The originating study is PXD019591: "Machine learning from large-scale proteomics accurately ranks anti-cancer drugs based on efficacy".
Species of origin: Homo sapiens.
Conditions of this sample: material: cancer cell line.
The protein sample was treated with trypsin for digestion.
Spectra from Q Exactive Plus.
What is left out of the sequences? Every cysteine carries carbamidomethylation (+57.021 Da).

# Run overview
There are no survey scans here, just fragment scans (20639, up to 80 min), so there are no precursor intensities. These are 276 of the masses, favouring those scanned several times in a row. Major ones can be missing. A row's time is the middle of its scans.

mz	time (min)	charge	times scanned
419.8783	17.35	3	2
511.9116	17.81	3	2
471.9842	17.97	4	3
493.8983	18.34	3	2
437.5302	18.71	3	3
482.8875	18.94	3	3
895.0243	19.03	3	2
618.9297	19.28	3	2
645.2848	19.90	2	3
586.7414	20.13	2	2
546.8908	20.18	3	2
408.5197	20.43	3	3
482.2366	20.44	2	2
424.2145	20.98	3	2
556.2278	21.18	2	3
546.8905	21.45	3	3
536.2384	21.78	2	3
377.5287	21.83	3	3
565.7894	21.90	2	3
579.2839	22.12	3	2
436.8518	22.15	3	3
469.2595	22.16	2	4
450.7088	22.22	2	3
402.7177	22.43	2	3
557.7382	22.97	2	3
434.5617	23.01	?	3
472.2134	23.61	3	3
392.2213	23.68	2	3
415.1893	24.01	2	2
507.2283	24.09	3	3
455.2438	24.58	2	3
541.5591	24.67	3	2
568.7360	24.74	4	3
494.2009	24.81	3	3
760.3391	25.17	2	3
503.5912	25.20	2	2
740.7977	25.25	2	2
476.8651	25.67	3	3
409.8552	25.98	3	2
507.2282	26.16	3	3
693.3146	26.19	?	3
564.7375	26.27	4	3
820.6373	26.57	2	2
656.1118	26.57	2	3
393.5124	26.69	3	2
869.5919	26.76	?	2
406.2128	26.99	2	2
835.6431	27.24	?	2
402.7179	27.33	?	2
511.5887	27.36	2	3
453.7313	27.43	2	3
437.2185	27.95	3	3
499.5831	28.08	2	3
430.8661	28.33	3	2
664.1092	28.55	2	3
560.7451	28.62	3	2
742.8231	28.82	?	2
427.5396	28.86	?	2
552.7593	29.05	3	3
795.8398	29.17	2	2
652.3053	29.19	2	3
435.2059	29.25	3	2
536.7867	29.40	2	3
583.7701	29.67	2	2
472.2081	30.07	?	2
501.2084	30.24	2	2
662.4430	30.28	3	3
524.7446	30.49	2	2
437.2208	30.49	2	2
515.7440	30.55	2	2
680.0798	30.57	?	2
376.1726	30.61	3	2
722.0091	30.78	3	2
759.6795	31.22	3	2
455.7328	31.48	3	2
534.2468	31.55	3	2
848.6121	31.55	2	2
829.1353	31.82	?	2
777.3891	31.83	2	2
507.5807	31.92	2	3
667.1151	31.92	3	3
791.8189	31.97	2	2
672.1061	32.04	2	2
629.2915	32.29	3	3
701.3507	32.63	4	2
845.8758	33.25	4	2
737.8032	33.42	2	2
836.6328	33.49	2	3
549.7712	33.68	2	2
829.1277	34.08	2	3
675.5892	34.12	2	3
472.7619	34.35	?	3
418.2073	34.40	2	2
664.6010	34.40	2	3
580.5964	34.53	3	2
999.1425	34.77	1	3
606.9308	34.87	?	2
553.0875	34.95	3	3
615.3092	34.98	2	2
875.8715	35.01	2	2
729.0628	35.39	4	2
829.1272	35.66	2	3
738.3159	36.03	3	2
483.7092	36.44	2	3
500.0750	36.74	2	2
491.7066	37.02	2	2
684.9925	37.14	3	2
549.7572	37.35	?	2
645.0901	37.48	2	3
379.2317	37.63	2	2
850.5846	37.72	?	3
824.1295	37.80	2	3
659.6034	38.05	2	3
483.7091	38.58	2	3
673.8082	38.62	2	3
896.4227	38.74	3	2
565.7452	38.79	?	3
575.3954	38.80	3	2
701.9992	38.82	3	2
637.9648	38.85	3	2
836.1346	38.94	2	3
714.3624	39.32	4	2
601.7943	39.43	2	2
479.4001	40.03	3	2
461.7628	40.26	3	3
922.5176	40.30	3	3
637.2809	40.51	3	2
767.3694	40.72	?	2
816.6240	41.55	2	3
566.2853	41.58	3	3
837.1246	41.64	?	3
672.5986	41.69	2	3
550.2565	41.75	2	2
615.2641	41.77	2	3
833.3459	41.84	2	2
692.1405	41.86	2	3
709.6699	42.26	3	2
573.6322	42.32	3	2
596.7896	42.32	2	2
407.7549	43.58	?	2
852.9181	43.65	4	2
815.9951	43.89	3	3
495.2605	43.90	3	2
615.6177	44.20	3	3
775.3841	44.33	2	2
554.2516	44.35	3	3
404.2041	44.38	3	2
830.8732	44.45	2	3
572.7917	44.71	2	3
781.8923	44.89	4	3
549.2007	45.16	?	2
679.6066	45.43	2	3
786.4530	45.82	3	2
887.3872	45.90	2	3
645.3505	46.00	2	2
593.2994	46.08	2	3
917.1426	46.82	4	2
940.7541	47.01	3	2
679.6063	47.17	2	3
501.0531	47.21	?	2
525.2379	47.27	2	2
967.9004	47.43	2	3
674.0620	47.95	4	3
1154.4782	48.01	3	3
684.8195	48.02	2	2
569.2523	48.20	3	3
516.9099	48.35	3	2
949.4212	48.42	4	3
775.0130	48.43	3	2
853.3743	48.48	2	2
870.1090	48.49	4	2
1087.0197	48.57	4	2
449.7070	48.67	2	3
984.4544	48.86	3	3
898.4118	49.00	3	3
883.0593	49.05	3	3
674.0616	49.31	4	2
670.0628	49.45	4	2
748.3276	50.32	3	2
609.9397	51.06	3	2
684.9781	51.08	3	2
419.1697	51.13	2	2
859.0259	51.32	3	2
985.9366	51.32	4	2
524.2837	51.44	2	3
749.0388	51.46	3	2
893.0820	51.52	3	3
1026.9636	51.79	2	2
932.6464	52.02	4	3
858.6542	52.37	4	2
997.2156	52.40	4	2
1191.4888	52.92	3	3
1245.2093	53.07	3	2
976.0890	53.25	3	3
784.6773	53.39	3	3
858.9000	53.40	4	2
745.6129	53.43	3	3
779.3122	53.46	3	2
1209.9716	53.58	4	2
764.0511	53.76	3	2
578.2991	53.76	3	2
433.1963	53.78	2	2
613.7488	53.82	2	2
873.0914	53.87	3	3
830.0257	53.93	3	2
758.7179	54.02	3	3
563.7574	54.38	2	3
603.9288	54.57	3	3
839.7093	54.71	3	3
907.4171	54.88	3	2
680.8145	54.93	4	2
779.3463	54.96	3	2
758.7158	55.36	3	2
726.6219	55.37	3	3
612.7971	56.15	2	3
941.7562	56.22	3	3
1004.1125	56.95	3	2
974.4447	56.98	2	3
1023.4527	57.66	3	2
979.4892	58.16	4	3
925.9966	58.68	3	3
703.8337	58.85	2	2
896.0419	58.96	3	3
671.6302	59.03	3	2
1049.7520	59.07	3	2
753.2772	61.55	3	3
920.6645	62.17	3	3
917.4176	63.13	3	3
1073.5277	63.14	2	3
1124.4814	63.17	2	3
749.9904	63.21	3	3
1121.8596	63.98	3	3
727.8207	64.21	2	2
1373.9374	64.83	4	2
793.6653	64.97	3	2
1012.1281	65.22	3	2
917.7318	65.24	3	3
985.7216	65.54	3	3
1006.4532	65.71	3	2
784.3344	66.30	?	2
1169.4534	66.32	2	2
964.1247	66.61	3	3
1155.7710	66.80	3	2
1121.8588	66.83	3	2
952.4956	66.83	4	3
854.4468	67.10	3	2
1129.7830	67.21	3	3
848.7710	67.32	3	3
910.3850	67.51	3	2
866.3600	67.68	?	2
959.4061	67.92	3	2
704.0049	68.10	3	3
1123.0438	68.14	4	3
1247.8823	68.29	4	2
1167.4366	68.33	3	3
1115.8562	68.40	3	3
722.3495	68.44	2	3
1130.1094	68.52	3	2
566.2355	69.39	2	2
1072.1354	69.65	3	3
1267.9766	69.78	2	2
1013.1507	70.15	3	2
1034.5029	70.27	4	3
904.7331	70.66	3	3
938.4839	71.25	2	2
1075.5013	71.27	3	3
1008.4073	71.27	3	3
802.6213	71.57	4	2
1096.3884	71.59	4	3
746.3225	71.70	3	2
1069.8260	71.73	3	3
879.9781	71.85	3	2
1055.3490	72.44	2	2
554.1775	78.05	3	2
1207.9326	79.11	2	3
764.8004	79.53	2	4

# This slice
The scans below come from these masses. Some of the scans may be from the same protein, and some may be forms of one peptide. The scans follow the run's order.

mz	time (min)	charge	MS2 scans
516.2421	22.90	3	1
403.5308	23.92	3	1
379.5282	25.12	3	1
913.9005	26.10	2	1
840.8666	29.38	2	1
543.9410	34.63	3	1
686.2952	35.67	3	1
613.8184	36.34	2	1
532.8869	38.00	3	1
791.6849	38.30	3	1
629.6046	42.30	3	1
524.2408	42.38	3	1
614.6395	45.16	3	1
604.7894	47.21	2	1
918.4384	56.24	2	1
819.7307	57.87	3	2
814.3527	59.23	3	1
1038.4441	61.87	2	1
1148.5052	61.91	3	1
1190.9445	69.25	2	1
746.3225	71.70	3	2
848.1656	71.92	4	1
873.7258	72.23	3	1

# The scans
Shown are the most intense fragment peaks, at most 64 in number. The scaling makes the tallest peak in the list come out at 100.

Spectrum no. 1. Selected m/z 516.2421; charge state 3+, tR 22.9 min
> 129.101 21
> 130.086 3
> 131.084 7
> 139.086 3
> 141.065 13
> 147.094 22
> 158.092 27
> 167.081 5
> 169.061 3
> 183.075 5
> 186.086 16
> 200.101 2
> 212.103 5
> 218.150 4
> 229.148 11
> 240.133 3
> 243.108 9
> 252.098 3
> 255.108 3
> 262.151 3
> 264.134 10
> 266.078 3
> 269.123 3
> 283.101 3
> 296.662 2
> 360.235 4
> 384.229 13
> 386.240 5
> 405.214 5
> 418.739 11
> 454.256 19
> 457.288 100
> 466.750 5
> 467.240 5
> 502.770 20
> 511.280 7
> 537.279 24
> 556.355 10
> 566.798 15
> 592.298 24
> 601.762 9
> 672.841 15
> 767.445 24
Best hit: NANQNAS(+79.97)PNVPGKR
Confidence: 99%
Not ruled out: none in contention
Source protein: MAX gene-associated protein (MGA, Q8IWI9)
Marked peaks: 457.29 y4, 158.09 a2, 767.45 y7, 454.26 y9-98^2, 186.09 b2, 384.23 y7^2, 418.74 y8-98^2, 229.15 y4^2, 556.36 y5, 243.11 internal-NQ, 511.28 y10-98^2, 212.10 internal-PN, 360.24 y3, 169.06 b2-17, 283.10 b3-17

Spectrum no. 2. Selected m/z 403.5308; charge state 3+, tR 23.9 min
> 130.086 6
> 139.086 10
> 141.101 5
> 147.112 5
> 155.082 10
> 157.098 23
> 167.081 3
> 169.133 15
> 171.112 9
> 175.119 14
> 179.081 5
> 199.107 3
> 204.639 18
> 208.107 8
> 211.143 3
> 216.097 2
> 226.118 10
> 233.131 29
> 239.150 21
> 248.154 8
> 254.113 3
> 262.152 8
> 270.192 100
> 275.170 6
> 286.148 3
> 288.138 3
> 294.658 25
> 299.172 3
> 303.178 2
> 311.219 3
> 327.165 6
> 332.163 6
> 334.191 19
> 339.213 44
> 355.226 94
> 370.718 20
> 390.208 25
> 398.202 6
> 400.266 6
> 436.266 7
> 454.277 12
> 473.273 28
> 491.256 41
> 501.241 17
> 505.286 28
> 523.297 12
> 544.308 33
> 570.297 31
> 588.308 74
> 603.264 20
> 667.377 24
Best hit: RLS(+79.97)PSPTSQR
Confidence: 85%
Not ruled out: RLSPS(+79.97)PTSQR - 10%
The fragments leave the site open.
Source protein: Prelamin-A/C (LMNA, P02545)
Marked peaks under the best match: 270.19 b2, 588.31 y5, 339.21 b3-98, 491.26 y4, 570.30 y5-18, 294.66 y5^2, 390.21 y3, 603.26 b5-18, 175.12 y1, 523.30 b5-98, 171.11 internal-PT-28, 262.15 b5-98^2, 436.27 b4-98, 286.15 y2-17, 199.11 internal-PT, 303.18 y2, 216.10 internal-SQ

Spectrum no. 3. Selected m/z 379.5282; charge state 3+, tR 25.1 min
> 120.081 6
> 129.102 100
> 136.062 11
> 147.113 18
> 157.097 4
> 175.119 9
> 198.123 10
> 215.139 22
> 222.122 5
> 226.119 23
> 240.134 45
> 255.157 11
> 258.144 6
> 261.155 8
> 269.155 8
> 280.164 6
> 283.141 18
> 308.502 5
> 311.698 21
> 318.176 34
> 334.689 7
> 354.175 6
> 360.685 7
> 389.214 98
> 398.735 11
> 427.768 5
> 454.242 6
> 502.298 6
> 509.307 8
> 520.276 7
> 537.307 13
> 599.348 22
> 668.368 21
Best hit: LEKS(+79.97)PLAGNK
Confidence: 99%
Not ruled out: none in contention
Source protein: Lysine-specific demethylase PHF2 (PHF2, O75151)
Marked peaks: 129.10 y1-18, 389.21 y4, 240.13 internal-EK-18, 318.18 y3, 599.35 y6, 215.14 a2, 668.37 y7-98, 147.11 y1, 537.31 b5-98, 398.74 y8-98^2, 269.16 b5-98^2, 261.16 y2, 334.69 y7-98^2, 502.30 y5, 258.14 internal-EK

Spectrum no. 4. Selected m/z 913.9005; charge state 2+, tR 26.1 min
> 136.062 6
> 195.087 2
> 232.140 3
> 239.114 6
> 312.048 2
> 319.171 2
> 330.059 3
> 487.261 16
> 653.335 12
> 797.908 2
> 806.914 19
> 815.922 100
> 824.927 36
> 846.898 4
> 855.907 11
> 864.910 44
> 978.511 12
Best hit: THTTALAGRS(+79.97)PS(+79.97)PASGR
Confidence: 80%
Not ruled out: THT(+79.97)TALAGRSPS(+79.97)PASGR - 5%
The fragments leave the site open.
Source protein: Serine/arginine repetitive matrix protein 2 (SRRM2, Q9UQ35)
Marked peaks under the best match: 864.91 precursor-98^2, 487.26 y5, 978.51 b10-98, 653.34 y7-98, 239.11 b2, 232.14 y2, 319.17 y3

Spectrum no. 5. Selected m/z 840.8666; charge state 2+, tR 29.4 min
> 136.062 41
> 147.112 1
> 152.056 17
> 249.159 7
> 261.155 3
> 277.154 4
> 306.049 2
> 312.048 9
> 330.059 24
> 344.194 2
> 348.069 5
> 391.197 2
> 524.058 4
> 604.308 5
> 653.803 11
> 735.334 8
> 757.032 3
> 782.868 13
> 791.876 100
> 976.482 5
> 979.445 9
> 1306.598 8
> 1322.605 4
Best hit: LYNSEESRPYT(+79.97)NK
Confidence: 98%
Not ruled out: none in contention
Source protein: Cyclin-dependent kinase 12 (CDK12, Q9NYV4)
Marked peaks: 791.88 precursor-98^2, 653.80 y11-98^2, 979.45 b8, 735.33 y12-98^2, 1306.60 y11-98, 249.16 a2, 604.31 y5-98, 976.48 y8-98, 1322.61 b11-98, 277.15 b2, 261.16 y2, 344.19 y3-98, 391.20 b3, 147.11 y1

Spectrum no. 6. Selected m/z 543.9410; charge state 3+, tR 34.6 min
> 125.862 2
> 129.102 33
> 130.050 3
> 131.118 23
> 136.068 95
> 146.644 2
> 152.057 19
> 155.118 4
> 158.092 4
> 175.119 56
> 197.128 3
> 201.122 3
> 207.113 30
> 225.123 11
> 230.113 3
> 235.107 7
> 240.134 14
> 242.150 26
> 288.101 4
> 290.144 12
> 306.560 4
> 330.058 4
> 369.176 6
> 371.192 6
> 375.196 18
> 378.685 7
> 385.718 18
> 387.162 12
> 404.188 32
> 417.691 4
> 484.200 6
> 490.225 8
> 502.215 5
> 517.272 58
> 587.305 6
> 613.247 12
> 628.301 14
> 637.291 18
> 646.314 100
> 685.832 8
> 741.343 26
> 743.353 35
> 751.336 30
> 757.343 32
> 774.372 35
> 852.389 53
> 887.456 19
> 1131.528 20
Best hit: LQEKEDLQELNDR
Confidence: 99%
Not ruled out: none in contention
Source protein: Prelamin-A/C (LMNA, P02545)
Marked peaks: 646.31 y5, 517.27 y4, 175.12 y1, 743.35 b6, 774.37 y6, 757.34 y6-17, 404.19 y3, 242.15 b2, 1131.53 y9, 887.46 y7, 628.30 y5-18, 290.14 y2, 387.16 y3-17, 225.12 b2-17, 685.83 y11-18^2, 378.69 y6-18^2, 371.19 b3, 502.22 internal-EKED, 158.09 y1-17

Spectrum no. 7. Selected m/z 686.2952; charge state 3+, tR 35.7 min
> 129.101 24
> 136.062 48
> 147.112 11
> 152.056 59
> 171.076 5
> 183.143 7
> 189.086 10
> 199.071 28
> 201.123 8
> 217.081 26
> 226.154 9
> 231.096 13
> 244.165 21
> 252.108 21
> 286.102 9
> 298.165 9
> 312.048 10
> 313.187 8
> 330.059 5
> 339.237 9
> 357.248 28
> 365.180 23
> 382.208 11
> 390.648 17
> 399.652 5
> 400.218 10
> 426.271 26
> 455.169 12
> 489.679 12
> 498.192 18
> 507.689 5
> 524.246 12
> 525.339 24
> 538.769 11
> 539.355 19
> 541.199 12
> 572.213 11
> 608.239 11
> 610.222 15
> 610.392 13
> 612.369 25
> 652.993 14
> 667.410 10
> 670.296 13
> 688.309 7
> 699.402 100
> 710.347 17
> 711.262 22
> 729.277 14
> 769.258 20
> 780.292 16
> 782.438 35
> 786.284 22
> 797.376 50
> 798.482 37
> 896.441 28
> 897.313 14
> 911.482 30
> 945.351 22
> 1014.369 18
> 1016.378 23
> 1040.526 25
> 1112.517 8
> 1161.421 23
Best hit: NHSDSSTSESEVSSVS(+79.97)PLK
Confidence: 98%
Not ruled out: none in contention
Source protein: Serine/threonine-protein phosphatase 4 regulatory subunit 2 (PPP4R2, Q9NY27)
Marked peaks: 699.40 y7-98, 797.38 y7, 357.25 y3, 199.07 internal-SE-18, 896.44 y8, 217.08 internal-SE, 426.27 y4-98, 612.37 y6-98, 525.34 y5-98, 129.10 y1-18, 1161.42 b11, 945.35 b9, 711.26 b7-18, 252.11 b2, 1014.37 b10-18, 710.35 y6, 610.22 b6-18, 729.28 b7, 541.20 b5, 524.25 y4, 572.21 b11-18^2, 147.11 y1, 189.09 internal-ST, 339.24 y3-18, 1112.52 y10, 399.65 b8-18^2, 171.08 internal-ST-18, 507.69 b10-18^2

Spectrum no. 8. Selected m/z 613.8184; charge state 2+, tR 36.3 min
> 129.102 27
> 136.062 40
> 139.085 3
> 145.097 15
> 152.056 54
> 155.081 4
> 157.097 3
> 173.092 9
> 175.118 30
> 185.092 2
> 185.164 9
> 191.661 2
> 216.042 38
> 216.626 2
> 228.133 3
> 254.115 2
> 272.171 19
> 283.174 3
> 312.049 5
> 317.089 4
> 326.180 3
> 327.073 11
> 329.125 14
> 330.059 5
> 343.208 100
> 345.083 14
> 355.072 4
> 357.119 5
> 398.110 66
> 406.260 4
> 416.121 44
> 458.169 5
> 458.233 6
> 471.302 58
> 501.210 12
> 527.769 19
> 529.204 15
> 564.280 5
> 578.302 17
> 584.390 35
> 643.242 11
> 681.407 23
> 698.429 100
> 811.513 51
Best hit: ATY(+79.97)INLKPAR
Confidence: 99%
Not ruled out: none in contention
Source protein: CUE domain-containing protein 2 (CUEDC2, Q9H467)
Marked peaks: 343.21 y3, 698.43 y6, 398.11 b3-18, 471.30 y4, 811.51 y7, 416.12 b3, 216.04 immonium Y(ph), 584.39 y5, 175.12 y1, 681.41 y6-17, 527.77 y8^2, 578.30 y9^2, 529.20 b4, 145.10 a2, 329.13 internal-Y(+79.97)I-28, 345.08 internal-TY(+79.97), 501.21 a4, 643.24 b5, 327.07 internal-TY(+79.97)-18, 173.09 b2, 357.12 internal-Y(+79.97)I, 458.17 internal-TY(+79.97)I, 406.26 y7^2, 155.08 b2-18, 317.09 internal-TY(+79.97)-28, 326.18 y3-17, 228.13 internal-IN

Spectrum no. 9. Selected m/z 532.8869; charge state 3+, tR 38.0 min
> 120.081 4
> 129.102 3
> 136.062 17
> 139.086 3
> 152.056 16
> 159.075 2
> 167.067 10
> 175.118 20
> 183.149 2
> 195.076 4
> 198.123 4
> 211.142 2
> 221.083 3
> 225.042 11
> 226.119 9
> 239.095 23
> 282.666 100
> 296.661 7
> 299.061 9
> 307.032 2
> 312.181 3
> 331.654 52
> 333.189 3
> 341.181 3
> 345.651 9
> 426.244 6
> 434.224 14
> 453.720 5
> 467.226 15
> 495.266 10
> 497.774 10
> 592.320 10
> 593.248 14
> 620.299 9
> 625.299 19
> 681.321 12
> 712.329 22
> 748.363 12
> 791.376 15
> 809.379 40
Best hit: RSS(+79.97)LS(+79.97)PPSSAYER
Confidence: 50%
Not ruled out: RS(+79.97)SLS(+79.97)PPSSAYER - 45%
The fragments leave the site open.
Source protein: Histone-lysine N-methyltransferase SETD2 (SETD2, Q9BYW2)
Marked peaks under the best match: 809.38 y7, 712.33 y6, 175.12 y1, 625.30 y5, 467.23 y3, 791.38 y7-18, 593.25 b5-98, 345.65 b6-98^2, 426.24 b4-98, 453.72 y8^2

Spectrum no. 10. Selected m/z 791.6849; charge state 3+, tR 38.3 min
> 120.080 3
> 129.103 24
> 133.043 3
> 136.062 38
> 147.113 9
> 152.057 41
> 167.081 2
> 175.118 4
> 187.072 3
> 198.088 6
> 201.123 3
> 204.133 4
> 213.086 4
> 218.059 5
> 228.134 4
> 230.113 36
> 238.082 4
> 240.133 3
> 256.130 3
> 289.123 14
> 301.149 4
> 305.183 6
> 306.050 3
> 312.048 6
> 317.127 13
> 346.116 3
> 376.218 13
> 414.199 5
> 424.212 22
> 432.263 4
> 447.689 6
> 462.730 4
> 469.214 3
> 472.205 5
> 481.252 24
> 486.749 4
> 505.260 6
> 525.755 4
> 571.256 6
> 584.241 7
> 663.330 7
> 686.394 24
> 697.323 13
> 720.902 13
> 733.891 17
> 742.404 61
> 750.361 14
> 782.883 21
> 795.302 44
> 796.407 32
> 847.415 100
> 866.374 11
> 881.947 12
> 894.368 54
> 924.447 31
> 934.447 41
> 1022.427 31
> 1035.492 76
Best hit: RQDS(+79.97)DLVQCGVTSPSSAEATGK
Confidence: 99%
Not ruled out: none in contention
Source protein: Chromobox protein homolog 8 (CBX8, Q9HC52)
Marked peaks: 847.42 y9, 1035.49 y11, 894.37 b7, 795.30 b6, 934.45 y10, 230.11 internal-ATG, 1022.43 b8, 924.45 b8-98, 129.10 y1-18, 424.21 y9^2, 750.36 y8, 376.22 y4, 317.13 internal-CGV, 697.32 b6-98, 866.37 a7, 147.11 y1, 663.33 y7, 584.24 b5-98, 505.26 y5, 305.18 y3, 447.69 b7^2, 571.26 b10-98^2, 218.06 internal-CG, 472.21 internal-PSSAE, 462.73 b8-98^2, 228.13 internal-VQ, 204.13 y2, 469.21 b4-98, 201.12 internal-VT, 346.12 internal-QCG, 133.04 immonium C(cam)

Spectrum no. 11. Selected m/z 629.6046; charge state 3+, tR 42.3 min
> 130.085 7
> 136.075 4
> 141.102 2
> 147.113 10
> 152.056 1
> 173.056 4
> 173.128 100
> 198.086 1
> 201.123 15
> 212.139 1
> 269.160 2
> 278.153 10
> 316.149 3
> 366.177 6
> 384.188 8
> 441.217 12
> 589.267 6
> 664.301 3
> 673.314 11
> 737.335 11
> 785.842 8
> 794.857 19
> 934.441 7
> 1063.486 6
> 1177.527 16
Best hit: SLDGAS(+79.97)VNENHEIYMK
Confidence: 99%
Not ruled out: none in contention
Source protein: Isoform 2 of Band 4.1-like protein 3 (EPB41L3, Q9Y2J2-2) (or a close relative)
Marked peaks: 173.13 a2, 794.86 y14-98^2, 1177.53 y9, 201.12 b2, 441.22 y3, 737.34 y13-98^2, 673.31 y11-98^2, 278.15 y2, 147.11 y1, 130.09 y1-17, 934.44 y7, 589.27 y9^2, 1063.49 y8, 173.06 internal-DG, 136.08 immonium Y, 316.15 b3

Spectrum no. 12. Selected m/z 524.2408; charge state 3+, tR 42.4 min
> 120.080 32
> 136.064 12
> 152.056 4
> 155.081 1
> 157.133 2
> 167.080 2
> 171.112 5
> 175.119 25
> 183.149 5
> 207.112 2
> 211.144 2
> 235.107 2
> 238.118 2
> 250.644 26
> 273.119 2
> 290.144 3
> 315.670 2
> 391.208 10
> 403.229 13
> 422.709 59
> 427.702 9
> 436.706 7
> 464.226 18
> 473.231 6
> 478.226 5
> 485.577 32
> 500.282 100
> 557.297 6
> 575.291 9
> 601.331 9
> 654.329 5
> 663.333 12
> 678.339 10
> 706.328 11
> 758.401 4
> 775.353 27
Best hit: FSRPSMS(+79.97)PTPLDR
Confidence: 99%
Not ruled out: none in contention
Source protein: Serine/arginine repetitive matrix protein 2 (SRRM2, Q9UQ35)
Marked peaks: 500.28 y4, 120.08 immonium F, 775.35 b7-98, 250.64 y4^2, 175.12 y1, 403.23 y3, 663.33 y12-98^2, 706.33 b6, 678.34 a6, 391.21 b3, 601.33 y5, 575.29 b5, 436.71 b8-98^2, 183.15 internal-PL-28, 290.14 y2, 207.11 a2, 211.14 internal-PL, 235.11 b2, 273.12 y2-17

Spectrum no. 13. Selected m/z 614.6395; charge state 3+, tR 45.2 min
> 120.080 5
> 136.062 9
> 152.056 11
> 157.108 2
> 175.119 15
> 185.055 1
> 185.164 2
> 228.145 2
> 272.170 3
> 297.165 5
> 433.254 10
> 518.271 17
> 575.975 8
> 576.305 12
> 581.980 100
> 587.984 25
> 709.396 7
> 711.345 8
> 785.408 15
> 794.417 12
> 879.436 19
Best hit: RAS(+79.97)ALIDRPAPYFER
Confidence: 99%
Not ruled out: none in contention
Source protein: Isoform 2 of Band 4.1-like protein 3 (EPB41L3, Q9Y2J2-2) (or a close relative)
Marked peaks: 581.98 precursor-98^3, 879.44 y7, 518.27 y8^2, 175.12 y1, 785.41 b14-98^2, 794.42 y14-98^2, 433.25 b8-98^2, 711.35 y5, 709.40 b7-98, 297.17 b3-98, 120.08 immonium F, 157.11 y1-18, 228.15 b2

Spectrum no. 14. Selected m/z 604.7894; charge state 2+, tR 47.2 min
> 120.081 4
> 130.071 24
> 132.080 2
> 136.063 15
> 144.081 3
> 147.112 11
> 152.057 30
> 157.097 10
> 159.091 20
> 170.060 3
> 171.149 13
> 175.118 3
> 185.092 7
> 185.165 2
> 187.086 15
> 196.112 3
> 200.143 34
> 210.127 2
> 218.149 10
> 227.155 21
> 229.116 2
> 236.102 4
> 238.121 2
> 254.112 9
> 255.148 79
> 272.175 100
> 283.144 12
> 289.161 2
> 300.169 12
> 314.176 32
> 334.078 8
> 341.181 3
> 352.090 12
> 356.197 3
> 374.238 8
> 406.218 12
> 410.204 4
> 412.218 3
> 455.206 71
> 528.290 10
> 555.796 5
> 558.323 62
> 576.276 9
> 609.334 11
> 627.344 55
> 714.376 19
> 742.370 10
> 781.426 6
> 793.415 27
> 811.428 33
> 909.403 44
Best hit: WLPSS(+79.97)PSGVAK
Confidence: 98%
Not ruled out: none in contention
Source protein: MAX gene-associated protein (MGA, Q8IWI9)
Marked peaks: 272.18 a2, 455.21 y9^2, 558.32 y6, 627.34 y7-98, 909.40 y9, 811.43 y9-98, 314.18 y7-98^2, 159.09 immonium W, 714.38 y8-98, 352.09 internal-PSS(+79.97), 406.22 y9-98^2, 300.17 b2, 147.11 y1, 157.10 internal-GV, 218.15 y2, 374.24 y4, 334.08 internal-PSS(+79.97)-18, 185.09 internal-PS, 555.80 precursor-98^2, 341.18 internal-PSGV, 412.22 internal-PSGVA

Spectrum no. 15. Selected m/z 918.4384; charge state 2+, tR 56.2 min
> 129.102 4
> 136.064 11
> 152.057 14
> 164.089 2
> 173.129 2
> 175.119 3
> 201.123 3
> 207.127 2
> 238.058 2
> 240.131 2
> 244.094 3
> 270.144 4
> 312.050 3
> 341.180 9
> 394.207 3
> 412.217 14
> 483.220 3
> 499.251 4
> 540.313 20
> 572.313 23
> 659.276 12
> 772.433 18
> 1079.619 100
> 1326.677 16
Best hit: SLS(+79.97)AASCPPISLPAAASR
Confidence: 90%
Not ruled out: S(+79.97)LSAASCPPISLPAAASR - 5%
The fragments leave the site open.
Source protein: Glycine--tRNA ligase (GARS1, P41250)
Marked peaks under the best match: 1079.62 y11, 572.31 y6, 540.31 y11^2, 772.43 y8, 1326.68 y13, 412.22 b5-98, 659.28 b7-98, 341.18 b4-98, 499.25 b6-98, 270.14 b3-98, 201.12 b2, 175.12 y1, 240.13 internal-PAA, 173.13 a2

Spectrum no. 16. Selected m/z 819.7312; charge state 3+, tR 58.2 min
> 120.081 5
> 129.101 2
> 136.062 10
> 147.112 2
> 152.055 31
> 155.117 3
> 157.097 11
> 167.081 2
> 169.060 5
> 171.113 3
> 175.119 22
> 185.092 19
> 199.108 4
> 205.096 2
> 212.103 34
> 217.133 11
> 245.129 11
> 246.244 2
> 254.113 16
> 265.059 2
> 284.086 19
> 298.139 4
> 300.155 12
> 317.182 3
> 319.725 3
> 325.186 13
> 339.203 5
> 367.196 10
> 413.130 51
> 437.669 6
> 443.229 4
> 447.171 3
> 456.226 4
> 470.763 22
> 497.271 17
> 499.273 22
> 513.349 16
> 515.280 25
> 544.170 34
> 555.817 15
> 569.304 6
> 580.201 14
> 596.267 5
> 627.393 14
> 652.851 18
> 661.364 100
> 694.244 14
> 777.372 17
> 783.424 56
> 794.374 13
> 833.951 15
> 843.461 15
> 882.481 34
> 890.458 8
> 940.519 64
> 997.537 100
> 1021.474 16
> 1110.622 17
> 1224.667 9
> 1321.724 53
Best hit: SPS(+79.97)LDNPTPFPNLGPSENPLKR
Confidence: 60%
Not ruled out: S(+79.97)PSLDNPTPFPNLGPSENPLKR - 35%
The fragments leave the site open.
Source protein: Interferon regulatory factor 3 (IRF3, Q14653)
Marked peaks under the best match: 997.54 y9, 661.36 y12^2, 940.52 y8, 783.42 y14^2, 1321.72 y12, 212.10 internal-NP, 882.48 y16^2, 470.76 y8^2, 499.27 y9^2, 175.12 y1, 185.09 b2, 652.85 y12-17^2, 1110.62 y10, 254.11 b3-98, 513.35 y4, 555.82 y10^2, 843.46 y7, 833.95 y15^2, 627.39 y5, 694.24 b6, 580.20 b5, 794.37 b8-98, 325.19 internal-PNL, 217.13 internal-PF-28, 245.13 internal-PF, 157.10 a2, 367.20 b4-98, 1224.67 y11, 569.30 internal-PFPNL, 596.27 b6-98, 120.08 immonium F, 443.23 internal-PTPF, 456.23 internal-PFPN, 199.11 internal-PT, 171.11 internal-LG, 167.08 b2-18, 265.06 internal-PS(+79.97)

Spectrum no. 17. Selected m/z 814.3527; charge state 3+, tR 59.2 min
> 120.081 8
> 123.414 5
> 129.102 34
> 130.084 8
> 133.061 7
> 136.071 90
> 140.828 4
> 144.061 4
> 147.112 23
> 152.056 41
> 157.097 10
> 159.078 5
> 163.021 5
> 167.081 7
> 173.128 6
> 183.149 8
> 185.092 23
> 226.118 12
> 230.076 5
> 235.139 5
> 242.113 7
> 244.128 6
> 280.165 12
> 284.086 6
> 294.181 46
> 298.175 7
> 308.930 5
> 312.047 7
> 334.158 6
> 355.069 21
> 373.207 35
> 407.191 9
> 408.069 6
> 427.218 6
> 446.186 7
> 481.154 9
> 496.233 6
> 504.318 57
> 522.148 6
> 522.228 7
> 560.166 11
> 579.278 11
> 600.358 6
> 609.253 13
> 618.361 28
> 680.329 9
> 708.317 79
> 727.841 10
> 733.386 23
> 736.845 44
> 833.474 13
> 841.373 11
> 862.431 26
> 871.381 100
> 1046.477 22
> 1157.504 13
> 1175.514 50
Best hit: KDSDYVYPSLES(+79.97)DEDNPIFK
Confidence: 95%
Not ruled out: KDSDYVYPS(+79.97)LESDEDNPIFK - 5%
The fragments leave the site open.
Source protein: Lysine-specific demethylase PHF2 (PHF2, O75151)
Marked peaks under the best match: 871.38 b7, 708.32 b6, 504.32 y4, 1175.51 y10-98, 294.18 y2, 736.85 y13-98^2, 129.10 y1-18, 618.36 y5, 862.43 y7, 185.09 internal-PS, 147.11 y1, 733.39 y6, 1046.48 y9-98, 609.25 b5, 280.17 internal-PSL-18, 226.12 b2-18, 157.10 internal-PS-28, 481.15 internal-DSDY, 130.08 y1-17, 120.08 immonium F, 167.08 internal-PS-18, 298.18 internal-PSL, 446.19 b4, 244.13 b2, 427.22 internal-PSLE, 230.08 internal-DN

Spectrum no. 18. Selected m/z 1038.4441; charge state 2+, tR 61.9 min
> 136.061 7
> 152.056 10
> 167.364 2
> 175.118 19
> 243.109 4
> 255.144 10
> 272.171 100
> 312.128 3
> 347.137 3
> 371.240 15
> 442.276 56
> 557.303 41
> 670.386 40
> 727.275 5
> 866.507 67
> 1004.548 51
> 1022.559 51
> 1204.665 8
Best hit: AGMSSNQS(+79.97)ISS(+79.97)PVLDAVPR
Confidence: 45%
Not ruled out: AGMSS(+79.97)NQSISS(+79.97)PVLDAVPR - 30%; AGMS(+79.97)SNQSISS(+79.97)PVLDAVPR - 10%
The fragments leave the site open.
Source protein: Serine/arginine repetitive matrix protein 2 (SRRM2, Q9UQ35)
Marked peaks under the best match: 272.17 y2, 866.51 y8, 442.28 y4, 1022.56 y10-98, 557.30 y5, 670.39 y6, 175.12 y1, 371.24 y3, 255.14 y2-17, 243.11 internal-NQ, 347.14 b4

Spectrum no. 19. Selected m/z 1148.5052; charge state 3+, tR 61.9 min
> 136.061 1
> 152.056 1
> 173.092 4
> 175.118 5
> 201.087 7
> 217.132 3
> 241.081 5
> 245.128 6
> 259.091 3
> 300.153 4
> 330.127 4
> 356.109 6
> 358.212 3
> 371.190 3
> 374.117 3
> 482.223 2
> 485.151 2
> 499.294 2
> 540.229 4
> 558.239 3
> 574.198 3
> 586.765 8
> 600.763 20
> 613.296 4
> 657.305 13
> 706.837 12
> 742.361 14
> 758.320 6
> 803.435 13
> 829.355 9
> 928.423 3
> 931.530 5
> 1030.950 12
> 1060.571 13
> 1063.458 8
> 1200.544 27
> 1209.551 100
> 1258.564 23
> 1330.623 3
Best hit: AEEEDLAAVPFLAS(+79.97)DNEEEEDEKGNSGSLIR
Confidence: 90%
Not ruled out: none in contention
Source protein: E3 ubiquitin-protein ligase HERC2 (HERC2, O95714)
Marked peaks: 1209.55 y22-98^2, 803.44 y8, 1060.57 y10, 1030.95 y19-98^2, 829.36 b8, 201.09 b2, 245.13 internal-PF, 758.32 b7, 356.11 internal-EED-18, 175.12 y1, 241.08 internal-EE-18, 931.53 y9, 173.09 a2, 330.13 b3, 300.15 internal-DLA, 574.20 b5, 259.09 internal-EE, 358.21 internal-PFL, 371.19 internal-DLAA, 374.12 internal-EED, 217.13 internal-PF-28, 928.42 b9

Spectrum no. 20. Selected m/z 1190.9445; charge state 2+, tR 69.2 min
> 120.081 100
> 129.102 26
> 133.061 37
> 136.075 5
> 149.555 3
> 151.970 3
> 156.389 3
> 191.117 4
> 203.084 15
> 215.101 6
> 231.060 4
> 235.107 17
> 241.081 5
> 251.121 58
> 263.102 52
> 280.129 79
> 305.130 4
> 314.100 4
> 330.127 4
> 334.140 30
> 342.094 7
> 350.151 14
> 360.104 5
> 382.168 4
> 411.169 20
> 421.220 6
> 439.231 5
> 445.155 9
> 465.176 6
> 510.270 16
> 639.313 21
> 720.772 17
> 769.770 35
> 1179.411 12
Best hit: KYFAES(+79.97)DEEEDDVDFAMFN
Confidence: 90%
Not ruled out: none in contention
Source protein: DNA topoisomerase 2-beta (TOP2B, Q02880)
Marked peaks: 120.08 immonium F, 280.13 y2, 263.10 y2-17, 133.06 y1, 769.77 b12^2, 334.14 internal-DFA, 639.31 b5, 411.17 y3, 720.77 b12-98^2, 510.27 b4, 203.08 internal-AM, 350.15 internal-FAM, 445.16 internal-DDVD, 342.09 internal-EDD-18, 215.10 internal-DV, 465.18 y4-17, 421.22 b3-18, 439.23 b3, 360.10 internal-EDD, 136.08 immonium Y, 330.13 internal-DDV, 231.06 internal-DD

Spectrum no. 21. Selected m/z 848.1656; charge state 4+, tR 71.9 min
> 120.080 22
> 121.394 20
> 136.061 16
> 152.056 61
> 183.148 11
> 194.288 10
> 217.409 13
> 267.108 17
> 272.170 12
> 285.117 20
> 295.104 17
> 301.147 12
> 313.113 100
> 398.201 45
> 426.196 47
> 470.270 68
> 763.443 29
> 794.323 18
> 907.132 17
Best hit: (-17.03)-QGSGLFSNVLISGHGPGAHPQLPLT(+79.97)PLT(+79.97)PTPR
Confidence: 45%
Not ruled out: (-17.03)-QGSGLFSNVLIS(+79.97)GHGPGAHPQLPLTPLT(+79.97)PTPR - 5%; (-17.03)-QGSGLFS(+79.97)NVLISGHGPGAHPQLPLTPLT(+79.97)PTPR - 5%
The fragments leave the site open.
Source protein: Transcriptional-regulating factor 1 (TRERF1, Q96PN7), if the peptide is right
Marked peaks under the best match: 313.11 b4, 470.27 y4, 426.20 b5, 398.20 a5, 763.44 y7-98, 120.08 immonium F, 285.12 a4, 295.10 b4-18, 272.17 y2

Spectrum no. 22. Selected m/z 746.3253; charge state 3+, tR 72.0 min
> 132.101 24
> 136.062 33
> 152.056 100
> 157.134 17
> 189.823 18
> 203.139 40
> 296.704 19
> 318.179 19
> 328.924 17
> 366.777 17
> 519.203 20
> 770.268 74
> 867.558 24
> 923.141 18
Best hit: KGSSS(+79.97)NEPSSDSLSS(+79.97)PTLLAL
Confidence: 10%
Not ruled out: KGSS(+79.97)SNEPSSDSLSS(+79.97)PTLLAL - 10%; KGS(+79.97)SSNEPSSDSLSS(+79.97)PTLLAL - 10%
The fragments leave the site open.
Source protein: Protein c-Fos (FOS, P01100), if the peptide is right
Marked peaks under the best match: 770.27 b7, 203.14 y2, 132.10 y1

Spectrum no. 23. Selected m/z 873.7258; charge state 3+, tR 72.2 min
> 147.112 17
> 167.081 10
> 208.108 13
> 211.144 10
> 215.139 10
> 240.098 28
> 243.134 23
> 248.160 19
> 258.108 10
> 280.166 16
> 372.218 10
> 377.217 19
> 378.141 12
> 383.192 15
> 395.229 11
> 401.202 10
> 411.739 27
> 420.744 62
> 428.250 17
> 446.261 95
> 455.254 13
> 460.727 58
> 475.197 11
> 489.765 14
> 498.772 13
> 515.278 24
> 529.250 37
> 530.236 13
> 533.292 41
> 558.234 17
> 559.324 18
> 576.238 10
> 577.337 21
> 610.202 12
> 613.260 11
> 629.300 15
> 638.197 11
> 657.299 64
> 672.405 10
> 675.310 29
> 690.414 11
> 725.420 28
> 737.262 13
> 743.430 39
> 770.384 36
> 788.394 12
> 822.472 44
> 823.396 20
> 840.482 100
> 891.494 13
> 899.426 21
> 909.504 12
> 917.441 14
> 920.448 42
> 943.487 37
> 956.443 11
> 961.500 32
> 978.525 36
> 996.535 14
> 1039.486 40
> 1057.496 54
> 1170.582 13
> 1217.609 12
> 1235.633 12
Best hit: T(+79.97)PS(+79.97)PLVLEGTIEQSSPPLS(+79.97)PTTK
Confidence: 70%
Not ruled out: T(+79.97)PS(+79.97)PLVLEGTIEQSS(+79.97)PPLSPTTK - 10%; TPS(+79.97)PLVLEGT(+79.97)IEQSSPPLS(+79.97)PTTK - 10%; T(+79.97)PSPLVLEGT(+79.97)IEQSSPPLS(+79.97)PTTK - 5%
The fragments leave the site open.
Source protein: Lymphocyte-specific protein 1 (LSP1, P33241)
Marked peaks under the best match: 446.26 y4, 657.30 b6-98, 460.73 y8^2, 1057.50 b10-98, 822.47 y8-98, 920.45 y8, 770.38 b7-98, 725.42 y7-98, 240.10 internal-EQ-18, 411.74 y8-98^2, 515.28 y5-98, 243.13 internal-LE, 899.43 b8-98, 823.40 y7, 248.16 y2, 558.23 b5-98, 147.11 y1, 428.25 y4-18, 996.54 y10-98, 737.26 b6-18, 455.25 y9-98^2, 498.77 y10-98^2, 1170.58 b11-98, 909.50 y9-98, 378.14 internal-S(+79.97)PL, 613.26 y5, 475.20 internal-PS(+79.97)PL, 395.23 internal-SPPL, 956.44 b9-98, 638.20 b5-18, 576.24 internal-PLS(+79.97)PT, 211.14 internal-PL, 401.20 internal-LEGT, 215.14 internal-TI, 258.11 internal-EQ

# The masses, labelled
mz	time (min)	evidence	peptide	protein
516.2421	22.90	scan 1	NANQNAS(+79.97)PNVPGKR	MGA
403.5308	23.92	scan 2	RLS(+79.97)PSPTSQR (site uncertain)	LMNA
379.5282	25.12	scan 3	LEKS(+79.97)PLAGNK	PHF2
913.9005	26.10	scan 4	THTTALAGRS(+79.97)PS(+79.97)PASGR (site uncertain)	SRRM2
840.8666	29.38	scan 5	LYNSEESRPYT(+79.97)NK	CDK12
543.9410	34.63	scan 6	LQEKEDLQELNDR	LMNA
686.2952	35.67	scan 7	NHSDSSTSESEVSSVS(+79.97)PLK	PPP4R2
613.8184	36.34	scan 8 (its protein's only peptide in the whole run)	ATY(+79.97)INLKPAR	CUEDC2 (rests on one peptide)
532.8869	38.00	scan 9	RSS(+79.97)LS(+79.97)PPSSAYER (site uncertain)	SETD2
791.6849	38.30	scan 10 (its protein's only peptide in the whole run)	RQDS(+79.97)DLVQCGVTSPSSAEATGK	CBX8 (rests on one peptide)
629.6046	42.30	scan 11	SLDGAS(+79.97)VNENHEIYMK	EPB41L3 (or a close relative)
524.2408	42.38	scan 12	FSRPSMS(+79.97)PTPLDR	SRRM2
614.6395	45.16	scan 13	RAS(+79.97)ALIDRPAPYFER	EPB41L3 (or a close relative)
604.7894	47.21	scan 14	WLPSS(+79.97)PSGVAK	MGA
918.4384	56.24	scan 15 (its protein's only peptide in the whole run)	SLS(+79.97)AASCPPISLPAAASR (site uncertain)	GARS1 (rests on one peptide)
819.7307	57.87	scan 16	SPS(+79.97)LDNPTPFPNLGPSENPLKR (site uncertain)	IRF3
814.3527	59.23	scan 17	KDSDYVYPSLES(+79.97)DEDNPIFK (site uncertain)	PHF2
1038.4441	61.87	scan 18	AGMSSNQS(+79.97)ISS(+79.97)PVLDAVPR (site uncertain)	SRRM2
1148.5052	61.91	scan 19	AEEEDLAAVPFLAS(+79.97)DNEEEEDEKGNSGSLIR	HERC2
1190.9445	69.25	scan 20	KYFAES(+79.97)DEEEDDVDFAMFN	TOP2B
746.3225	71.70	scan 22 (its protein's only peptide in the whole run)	KGSSS(+79.97)NEPSSDSLSS(+79.97)PTLLAL (only a guess)	FOS, if the peptide is right (rests on one peptide)
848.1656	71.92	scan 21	(-17.03)-QGSGLFSNVLISGHGPGAHPQLPLT(+79.97)PLT(+79.97)PTPR (only a guess)	TRERF1, if the peptide is right
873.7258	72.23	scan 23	T(+79.97)PS(+79.97)PLVLEGTIEQSSPPLS(+79.97)PTTK (site uncertain)	LSP1

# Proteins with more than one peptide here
- Scans 1 and 14: 2 peptides of MAX gene-associated protein (MGA, Q8IWI9). These scans cover residues 445-455 and 601-614 of its 3065 residues.
- Scans 2 and 6: 2 peptides of Prelamin-A/C (LMNA, P02545). These scans cover residues 29-41 and 388-397 of its 664 residues.
- Scans 3 and 17: 2 peptides of Lysine-specific demethylase PHF2 (PHF2, O75151). These scans cover residues 622-631 and 871-890 of its 1096 residues.
- Scans 4, 12 and 18: 3 peptides of Serine/arginine repetitive matrix protein 2 (SRRM2, Q9UQ35). These scans cover residues 286-302, 1394-1412 and 2117-2129 of its 2752 residues.
- Scans 11 and 13: 2 peptides of Isoform 2 of Band 4.1-like protein 3 (EPB41L3, Q9Y2J2-2). These scans cover residues 418-432 and 443-458 of its 865 residues. Each could also come from a close relative.